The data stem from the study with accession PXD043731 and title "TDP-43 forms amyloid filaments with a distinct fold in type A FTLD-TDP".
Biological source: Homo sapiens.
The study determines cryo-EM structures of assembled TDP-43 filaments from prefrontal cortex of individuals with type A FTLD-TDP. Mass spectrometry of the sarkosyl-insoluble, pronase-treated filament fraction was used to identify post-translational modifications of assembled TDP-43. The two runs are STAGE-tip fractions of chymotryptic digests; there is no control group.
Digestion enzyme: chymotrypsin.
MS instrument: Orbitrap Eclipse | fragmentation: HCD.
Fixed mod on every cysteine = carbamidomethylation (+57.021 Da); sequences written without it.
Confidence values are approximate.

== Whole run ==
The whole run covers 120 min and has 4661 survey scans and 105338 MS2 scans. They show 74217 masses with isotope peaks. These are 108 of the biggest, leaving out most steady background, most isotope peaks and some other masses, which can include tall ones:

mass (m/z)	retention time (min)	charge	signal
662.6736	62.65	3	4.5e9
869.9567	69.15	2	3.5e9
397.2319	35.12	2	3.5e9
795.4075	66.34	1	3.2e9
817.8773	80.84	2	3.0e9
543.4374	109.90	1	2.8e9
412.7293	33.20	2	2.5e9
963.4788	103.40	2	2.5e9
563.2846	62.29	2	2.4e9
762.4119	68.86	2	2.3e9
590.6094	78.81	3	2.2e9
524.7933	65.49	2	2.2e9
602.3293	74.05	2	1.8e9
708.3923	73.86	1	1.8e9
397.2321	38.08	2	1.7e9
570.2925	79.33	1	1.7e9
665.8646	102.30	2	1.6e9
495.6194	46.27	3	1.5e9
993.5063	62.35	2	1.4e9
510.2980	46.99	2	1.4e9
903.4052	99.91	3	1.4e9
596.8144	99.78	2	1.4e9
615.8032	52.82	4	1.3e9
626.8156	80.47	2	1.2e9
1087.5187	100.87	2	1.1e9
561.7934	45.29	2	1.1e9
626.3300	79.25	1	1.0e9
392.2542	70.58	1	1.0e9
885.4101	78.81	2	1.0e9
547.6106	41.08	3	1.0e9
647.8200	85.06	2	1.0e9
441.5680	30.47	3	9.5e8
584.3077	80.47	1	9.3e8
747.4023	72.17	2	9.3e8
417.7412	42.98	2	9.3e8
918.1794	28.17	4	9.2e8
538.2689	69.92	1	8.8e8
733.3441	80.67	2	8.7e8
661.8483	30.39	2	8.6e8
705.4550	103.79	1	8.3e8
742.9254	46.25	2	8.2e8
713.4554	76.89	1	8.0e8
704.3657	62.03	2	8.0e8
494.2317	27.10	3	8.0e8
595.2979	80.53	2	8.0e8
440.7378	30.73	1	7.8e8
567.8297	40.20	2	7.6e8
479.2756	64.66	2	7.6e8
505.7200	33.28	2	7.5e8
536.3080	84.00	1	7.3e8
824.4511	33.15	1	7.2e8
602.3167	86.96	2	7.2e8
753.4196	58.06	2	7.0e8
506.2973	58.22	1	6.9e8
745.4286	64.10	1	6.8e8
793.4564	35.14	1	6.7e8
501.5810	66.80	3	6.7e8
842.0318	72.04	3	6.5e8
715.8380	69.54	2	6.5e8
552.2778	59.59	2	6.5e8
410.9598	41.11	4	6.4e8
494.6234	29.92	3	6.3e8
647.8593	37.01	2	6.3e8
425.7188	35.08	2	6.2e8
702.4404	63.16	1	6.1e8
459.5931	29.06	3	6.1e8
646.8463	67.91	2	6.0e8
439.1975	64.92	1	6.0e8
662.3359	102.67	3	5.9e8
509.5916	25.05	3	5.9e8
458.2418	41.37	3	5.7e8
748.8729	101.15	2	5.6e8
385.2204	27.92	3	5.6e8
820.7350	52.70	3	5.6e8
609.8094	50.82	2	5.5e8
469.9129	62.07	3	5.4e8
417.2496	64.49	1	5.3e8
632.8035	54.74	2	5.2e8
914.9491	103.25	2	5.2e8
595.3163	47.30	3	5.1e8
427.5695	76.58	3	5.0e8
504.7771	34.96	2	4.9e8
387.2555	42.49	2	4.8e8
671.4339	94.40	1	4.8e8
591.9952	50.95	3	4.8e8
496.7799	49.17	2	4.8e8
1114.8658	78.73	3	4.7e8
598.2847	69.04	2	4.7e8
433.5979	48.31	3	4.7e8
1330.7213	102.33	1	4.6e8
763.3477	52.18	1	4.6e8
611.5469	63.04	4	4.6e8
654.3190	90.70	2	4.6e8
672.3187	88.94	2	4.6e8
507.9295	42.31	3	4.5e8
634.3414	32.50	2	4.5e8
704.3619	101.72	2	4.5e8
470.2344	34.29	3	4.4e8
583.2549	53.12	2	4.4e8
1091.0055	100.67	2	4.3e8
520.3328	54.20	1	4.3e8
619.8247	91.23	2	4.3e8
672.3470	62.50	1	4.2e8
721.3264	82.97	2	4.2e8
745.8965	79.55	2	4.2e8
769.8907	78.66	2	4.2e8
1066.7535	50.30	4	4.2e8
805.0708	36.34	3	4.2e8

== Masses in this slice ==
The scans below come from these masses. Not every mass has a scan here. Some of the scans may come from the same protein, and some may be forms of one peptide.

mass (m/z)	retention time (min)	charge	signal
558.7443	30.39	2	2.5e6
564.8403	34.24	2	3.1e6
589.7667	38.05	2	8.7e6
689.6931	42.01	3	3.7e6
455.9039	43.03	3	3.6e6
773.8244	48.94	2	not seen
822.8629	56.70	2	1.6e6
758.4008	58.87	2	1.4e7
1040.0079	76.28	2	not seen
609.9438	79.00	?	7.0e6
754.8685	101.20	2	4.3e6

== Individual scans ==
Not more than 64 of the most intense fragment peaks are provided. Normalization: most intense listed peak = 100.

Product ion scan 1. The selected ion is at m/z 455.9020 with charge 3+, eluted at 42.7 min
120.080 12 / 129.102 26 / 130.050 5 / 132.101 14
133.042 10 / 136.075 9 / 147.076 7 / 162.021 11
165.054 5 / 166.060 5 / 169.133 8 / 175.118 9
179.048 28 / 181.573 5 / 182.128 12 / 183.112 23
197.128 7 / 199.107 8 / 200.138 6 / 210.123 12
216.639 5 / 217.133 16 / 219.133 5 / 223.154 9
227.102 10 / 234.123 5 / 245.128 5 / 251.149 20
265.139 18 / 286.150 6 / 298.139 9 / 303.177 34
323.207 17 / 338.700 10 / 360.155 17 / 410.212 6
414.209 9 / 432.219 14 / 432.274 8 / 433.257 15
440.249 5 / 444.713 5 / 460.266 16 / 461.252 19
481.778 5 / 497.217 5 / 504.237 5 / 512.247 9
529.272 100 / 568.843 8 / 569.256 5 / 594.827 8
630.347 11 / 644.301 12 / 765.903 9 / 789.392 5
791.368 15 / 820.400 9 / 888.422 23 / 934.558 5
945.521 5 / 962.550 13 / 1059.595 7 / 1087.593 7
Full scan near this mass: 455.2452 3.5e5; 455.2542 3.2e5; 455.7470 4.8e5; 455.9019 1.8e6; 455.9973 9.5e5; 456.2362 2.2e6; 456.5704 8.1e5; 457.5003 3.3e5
Fragment annotation:
ion	m/z
y1+	175.12
y2+	303.18
y3+	432.22
y4+	529.27
y4++	265.14
y5+	644.30
y6+	791.37
y7+	888.42
y7++	444.71
y2-NH3+	286.15
y3-H2O+	414.21
y4-NH3+	512.25
y8-H2O++	504.24
b2-H2O+	210.12
b3-H2O+	323.21
b4-H2O+	460.27
b4-NH3+	461.25
b7-NH3+	820.40
b7-H2O++	410.21
a2+	200.14
int. PE-CO	199.11
int. PF-CO	217.13
int. LH-CO	223.15
int. PE	227.10
int. PF	245.13
int. LH	251.15
int. PFD	360.16
int. HPFD	497.22
imm(F)	120.08
Peptide matches:
1) QVLHPFDPEQR - 99%

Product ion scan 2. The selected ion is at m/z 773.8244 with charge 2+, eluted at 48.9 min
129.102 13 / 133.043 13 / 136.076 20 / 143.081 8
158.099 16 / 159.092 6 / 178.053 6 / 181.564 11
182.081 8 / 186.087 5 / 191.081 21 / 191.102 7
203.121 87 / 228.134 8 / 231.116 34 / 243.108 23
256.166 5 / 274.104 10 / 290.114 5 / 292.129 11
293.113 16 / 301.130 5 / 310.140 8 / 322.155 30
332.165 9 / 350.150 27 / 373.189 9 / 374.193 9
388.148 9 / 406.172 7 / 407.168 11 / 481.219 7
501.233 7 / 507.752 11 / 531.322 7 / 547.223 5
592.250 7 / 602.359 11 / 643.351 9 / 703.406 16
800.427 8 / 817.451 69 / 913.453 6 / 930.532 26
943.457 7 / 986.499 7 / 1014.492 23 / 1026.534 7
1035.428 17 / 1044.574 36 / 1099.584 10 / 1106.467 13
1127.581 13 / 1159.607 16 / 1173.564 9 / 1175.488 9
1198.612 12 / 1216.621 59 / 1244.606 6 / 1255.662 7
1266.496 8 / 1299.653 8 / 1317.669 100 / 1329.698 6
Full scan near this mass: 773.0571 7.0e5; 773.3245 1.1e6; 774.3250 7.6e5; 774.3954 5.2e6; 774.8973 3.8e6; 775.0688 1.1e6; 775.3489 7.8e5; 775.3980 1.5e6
Fragment annotation:
ion	m/z
y1+	182.08
b2+	143.08
b10+	1035.43
b11+	1106.47
b12+	1266.50
b7-NH3++	350.15
imm(C(cam))	133.04
imm(Y)	136.08
Peptide matches:
1) AAAGECRFGDACVY - 90%

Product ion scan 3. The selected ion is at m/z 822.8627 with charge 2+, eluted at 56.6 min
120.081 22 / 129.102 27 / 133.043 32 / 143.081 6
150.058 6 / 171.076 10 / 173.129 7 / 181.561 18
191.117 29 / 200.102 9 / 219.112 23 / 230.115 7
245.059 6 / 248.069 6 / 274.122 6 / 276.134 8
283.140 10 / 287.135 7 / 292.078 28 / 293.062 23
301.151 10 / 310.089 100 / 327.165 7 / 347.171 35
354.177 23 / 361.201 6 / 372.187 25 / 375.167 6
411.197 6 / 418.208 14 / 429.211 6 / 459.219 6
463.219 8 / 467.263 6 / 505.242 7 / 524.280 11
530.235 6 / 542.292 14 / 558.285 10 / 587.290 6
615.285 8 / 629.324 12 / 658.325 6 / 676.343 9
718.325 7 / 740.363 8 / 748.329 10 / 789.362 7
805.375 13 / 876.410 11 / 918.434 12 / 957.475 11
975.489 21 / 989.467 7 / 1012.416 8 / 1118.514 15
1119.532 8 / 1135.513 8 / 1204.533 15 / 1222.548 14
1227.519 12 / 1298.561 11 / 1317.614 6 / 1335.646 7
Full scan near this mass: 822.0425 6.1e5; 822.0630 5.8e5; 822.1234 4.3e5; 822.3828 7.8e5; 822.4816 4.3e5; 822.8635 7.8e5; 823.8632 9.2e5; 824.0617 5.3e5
Fragment annotation:
ion	m/z
y1+	150.06
y2+	310.09
y8+	1012.42
y10+	1227.52
y11+	1298.56
b2+	219.11
b3+	347.17
b4+	418.21
b5+	505.24
b7+	748.33
b8+	876.41
b9+	975.49
b10+	1135.51
b11+	1222.55
b12+	1335.65
y2-H2O+	292.08
b6-H2O+	615.29
b9-H2O+	957.48
b11-H2O+	1204.53
b12-H2O+	1317.61
a2+	191.12
int. QA	200.10
int. CS	248.07
int. IC	274.12
int. FQ	276.13
int. QAS	287.14
int. QDK	372.19
int. SQDK	459.22
imm(F)	120.08
imm(C(cam))	133.04
Peptide matches:
1) AFQASQDKVCSICM - 99%

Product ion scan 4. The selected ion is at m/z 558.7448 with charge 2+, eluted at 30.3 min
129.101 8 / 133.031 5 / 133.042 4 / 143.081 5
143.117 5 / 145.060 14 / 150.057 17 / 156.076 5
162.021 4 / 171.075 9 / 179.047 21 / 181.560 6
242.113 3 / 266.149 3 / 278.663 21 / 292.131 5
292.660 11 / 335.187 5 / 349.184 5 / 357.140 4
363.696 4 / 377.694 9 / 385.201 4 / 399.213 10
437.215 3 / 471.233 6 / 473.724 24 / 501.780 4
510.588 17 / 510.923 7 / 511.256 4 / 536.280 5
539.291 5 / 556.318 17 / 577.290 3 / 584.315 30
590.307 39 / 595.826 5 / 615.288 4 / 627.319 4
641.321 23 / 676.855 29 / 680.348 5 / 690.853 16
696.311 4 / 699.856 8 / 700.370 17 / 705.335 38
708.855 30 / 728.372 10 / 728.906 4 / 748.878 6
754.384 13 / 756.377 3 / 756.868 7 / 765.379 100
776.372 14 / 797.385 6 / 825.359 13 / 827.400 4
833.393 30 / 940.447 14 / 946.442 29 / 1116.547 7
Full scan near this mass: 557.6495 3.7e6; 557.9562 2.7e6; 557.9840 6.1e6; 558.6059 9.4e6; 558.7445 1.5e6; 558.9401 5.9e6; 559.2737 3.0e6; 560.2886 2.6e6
Fragment annotation:
ion	m/z
y1+	179.05
y2+	292.13
b4+	437.22
b5+	536.28
b6+	696.31
b7+	825.36
imm(C(cam))	133.04
Peptide matches:
1) LHGEVCEIC - 90%

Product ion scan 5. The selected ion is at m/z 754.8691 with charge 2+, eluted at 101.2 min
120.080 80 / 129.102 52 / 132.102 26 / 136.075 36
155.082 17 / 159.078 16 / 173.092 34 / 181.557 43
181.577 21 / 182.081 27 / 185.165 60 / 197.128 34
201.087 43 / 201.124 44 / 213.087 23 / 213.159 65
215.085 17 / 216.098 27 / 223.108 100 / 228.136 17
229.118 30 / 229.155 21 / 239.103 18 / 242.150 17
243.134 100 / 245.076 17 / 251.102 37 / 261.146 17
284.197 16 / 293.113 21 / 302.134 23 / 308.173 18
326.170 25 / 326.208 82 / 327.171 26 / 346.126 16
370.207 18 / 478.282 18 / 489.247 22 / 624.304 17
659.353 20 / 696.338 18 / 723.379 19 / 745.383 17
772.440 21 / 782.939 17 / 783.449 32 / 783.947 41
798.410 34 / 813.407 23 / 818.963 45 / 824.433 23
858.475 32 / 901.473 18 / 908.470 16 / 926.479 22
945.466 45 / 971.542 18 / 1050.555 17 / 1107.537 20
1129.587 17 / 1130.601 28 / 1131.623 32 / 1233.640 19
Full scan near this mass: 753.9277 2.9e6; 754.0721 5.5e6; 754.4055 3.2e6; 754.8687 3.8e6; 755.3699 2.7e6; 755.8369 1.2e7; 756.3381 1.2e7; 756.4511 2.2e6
Fragment annotation:
ion	m/z
y1+	132.10
y2+	261.15
b2+	213.16
b3+	284.20
b9+	798.41
b10+	945.47
y2-H2O+	243.13
a2+	185.17
int. LAG	242.15
int. TAE	302.13
imm(F)	120.08
Peptide matches:
1) VLAGAAEEGFMTAEL - 90%

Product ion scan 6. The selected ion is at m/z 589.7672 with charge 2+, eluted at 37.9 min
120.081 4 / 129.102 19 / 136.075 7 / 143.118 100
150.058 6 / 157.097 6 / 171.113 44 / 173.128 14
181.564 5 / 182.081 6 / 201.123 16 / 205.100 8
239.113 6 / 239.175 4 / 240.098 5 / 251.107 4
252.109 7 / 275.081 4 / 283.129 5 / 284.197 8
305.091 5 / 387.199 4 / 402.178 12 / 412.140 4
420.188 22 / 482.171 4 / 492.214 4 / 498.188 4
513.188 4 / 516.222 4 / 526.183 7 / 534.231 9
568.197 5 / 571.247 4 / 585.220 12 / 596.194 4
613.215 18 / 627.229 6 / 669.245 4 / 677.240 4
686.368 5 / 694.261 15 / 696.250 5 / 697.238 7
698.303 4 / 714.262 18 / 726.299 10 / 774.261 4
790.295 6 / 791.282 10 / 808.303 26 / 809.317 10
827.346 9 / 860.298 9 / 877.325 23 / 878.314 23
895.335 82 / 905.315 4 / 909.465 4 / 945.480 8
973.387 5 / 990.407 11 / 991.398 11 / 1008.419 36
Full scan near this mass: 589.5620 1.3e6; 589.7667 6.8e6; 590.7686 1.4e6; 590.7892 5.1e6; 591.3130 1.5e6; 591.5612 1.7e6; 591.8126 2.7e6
Fragment annotation:
ion	m/z
y1+	182.08
y2+	283.13
y3+	420.19
y4+	534.23
y5+	694.26
y6+	808.30
y7+	895.34
y8+	1008.42
b2+	171.11
b3+	284.20
y3-H2O+	402.18
y4-H2O+	516.22
y5-NH3+	677.24
y6-H2O+	790.30
y6-NH3+	791.28
y7-H2O+	877.33
y7-NH3+	878.31
y8-H2O+	990.41
y8-NH3+	991.40
a2+	143.12
int. LS-CO	173.13
int. LS	201.12
int. HT	239.11
int. NH	252.11
int. NC	275.08
int. CNH	412.14
int. CNHT	513.19
int. NCNH	526.18
imm(Y)	136.08
Peptide matches:
1) GILSNCNHTY - 99%

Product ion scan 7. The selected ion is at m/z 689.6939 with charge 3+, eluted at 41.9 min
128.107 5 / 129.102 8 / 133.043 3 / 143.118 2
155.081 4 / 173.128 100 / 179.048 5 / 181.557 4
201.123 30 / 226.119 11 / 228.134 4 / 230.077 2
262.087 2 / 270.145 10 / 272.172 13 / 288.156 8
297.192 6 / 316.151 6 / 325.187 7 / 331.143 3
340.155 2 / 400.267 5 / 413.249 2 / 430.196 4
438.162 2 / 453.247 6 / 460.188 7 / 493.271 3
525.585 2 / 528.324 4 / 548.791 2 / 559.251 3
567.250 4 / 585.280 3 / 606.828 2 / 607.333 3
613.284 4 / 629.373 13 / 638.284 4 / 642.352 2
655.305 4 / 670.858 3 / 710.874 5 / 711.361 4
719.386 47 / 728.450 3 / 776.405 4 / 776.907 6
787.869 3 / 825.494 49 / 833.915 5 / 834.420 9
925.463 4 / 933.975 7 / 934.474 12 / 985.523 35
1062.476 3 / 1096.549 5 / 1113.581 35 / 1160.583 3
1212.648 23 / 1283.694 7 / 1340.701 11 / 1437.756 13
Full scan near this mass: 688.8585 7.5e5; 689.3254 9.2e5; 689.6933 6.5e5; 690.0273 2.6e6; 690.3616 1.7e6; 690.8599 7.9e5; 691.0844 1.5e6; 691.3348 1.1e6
Fragment annotation:
ion	m/z
y2+	272.17
y3+	400.27
y4+	528.32
y5+	629.37
y6+	728.45
y7+	825.49
y7++	413.25
y8+	985.52
y8++	493.27
y9+	1113.58
y10+	1212.65
y10++	606.83
y11+	1283.69
y11++	642.35
y12+	1340.70
y12++	670.86
y13+	1437.76
y13++	719.39
y14++	776.41
y15++	833.92
y17++	933.98
b2+	201.12
b3+	288.16
y9-NH3+	1096.55
y13-NH3++	710.87
y17-NH3++	925.46
b3-H2O+	270.15
b6-NH3+	613.28
a2+	173.13
int. PG	155.08
int. PGA	226.12
int. VQ	228.13
int. DN	230.08
int. SID	316.15
int. PGAV	325.19
int. SIDN	430.20
int. PGAVQ	453.25
imm(C(cam))	133.04
y10++ isotope	607.33
y14++ isotope	776.91
y17++ isotope	934.47
Peptide matches:
1) TVSIDNPGAVQCPVTQKPR - 99%

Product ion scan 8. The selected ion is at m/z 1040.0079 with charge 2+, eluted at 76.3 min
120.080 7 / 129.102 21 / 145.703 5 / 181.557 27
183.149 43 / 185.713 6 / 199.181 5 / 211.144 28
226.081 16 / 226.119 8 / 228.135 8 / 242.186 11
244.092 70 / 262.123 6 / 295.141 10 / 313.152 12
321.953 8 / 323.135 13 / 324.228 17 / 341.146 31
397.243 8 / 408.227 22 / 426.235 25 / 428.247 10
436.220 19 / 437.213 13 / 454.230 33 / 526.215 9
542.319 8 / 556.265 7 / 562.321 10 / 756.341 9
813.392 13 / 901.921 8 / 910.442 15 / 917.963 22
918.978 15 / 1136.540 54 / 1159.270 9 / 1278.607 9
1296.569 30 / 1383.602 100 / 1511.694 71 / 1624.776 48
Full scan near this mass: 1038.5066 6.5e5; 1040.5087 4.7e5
Fragment annotation:
ion	m/z
y7+	910.44
y9+	1136.54
y10+	1296.57
y11+	1383.60
y12+	1511.69
y13+	1624.78
y15++	917.96
b2+	244.09
b3+	341.15
b4+	454.23
b2-H2O+	226.08
b3-H2O+	323.14
b4-H2O+	436.22
a3+	313.15
a4+	426.24
int. PI-CO	183.15
int. PI	211.14
int. IK	242.19
int. PII	324.23
imm(F)	120.08
Peptide matches:
1) ENPIIKSCPECRVISEF via the M+1 peak - 99%

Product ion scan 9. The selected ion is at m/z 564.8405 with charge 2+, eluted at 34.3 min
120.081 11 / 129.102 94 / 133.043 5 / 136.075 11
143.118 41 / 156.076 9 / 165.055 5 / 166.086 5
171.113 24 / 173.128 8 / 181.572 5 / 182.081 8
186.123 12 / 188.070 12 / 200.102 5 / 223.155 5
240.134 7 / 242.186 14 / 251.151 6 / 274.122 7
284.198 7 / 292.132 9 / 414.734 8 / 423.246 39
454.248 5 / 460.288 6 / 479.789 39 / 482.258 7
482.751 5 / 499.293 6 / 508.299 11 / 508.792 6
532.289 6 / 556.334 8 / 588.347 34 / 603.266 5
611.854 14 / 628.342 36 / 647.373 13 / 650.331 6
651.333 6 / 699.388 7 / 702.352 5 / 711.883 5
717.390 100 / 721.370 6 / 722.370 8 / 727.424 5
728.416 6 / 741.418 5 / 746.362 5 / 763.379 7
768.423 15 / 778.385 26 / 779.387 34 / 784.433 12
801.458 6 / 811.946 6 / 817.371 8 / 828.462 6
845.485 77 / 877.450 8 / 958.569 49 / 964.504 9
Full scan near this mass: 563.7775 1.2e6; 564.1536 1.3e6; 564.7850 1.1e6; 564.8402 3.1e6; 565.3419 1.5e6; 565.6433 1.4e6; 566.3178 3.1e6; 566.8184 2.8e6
Fragment annotation:
ion	m/z
y4+	460.29
y5+	588.35
y6+	717.39
y7+	845.49
y7++	423.25
y8+	958.57
y8++	479.79
b2+	171.11
b3+	284.20
b9++	499.29
y7-NH3+	828.46
y7-NH3++	414.73
a2+	143.12
parent-NH3++	556.33
int. LK	242.19
Peptide matches:
1) GILKEQRATL - 99%

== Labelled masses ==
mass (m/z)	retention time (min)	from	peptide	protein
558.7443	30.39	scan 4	LHGEVCEIC	MKRN2
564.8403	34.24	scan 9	GILKEQRATL	FYTTD1
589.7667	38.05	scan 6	GILSNCNHTY	MKRN2 (or a close relative)
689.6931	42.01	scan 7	TVSIDNPGAVQCPVTQKPR	FYTTD1
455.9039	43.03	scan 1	QVLHPFDPEQR	MKRN2
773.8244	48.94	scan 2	AAAGECRFGDACVY	MKRN2
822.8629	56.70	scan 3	AFQASQDKVCSICM	MKRN2
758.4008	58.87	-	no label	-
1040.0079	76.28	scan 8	ENPIIKSCPECRVISEF via the M+1 peak	MKRN2
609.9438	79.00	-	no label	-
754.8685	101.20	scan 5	VLAGAAEEGFMTAEL	GNAI1

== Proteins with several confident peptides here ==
- Scans 1, 2, 3, 4, 6 and 8: 6 peptides of E3 ubiquitin-protein ligase makorin-2 (MKRN2, Q9H000). These scans cover residues 174-196, 199-209, 229-242, 257-266 and 281-297 of its 416 residues. 1 of the peptides could also come from a close relative.
- Scans 7 and 9: 2 peptides of UAP56-interacting factor (FYTTD1, Q96QD9). These scans cover residues 231-249 and 296-305 of its 318 residues.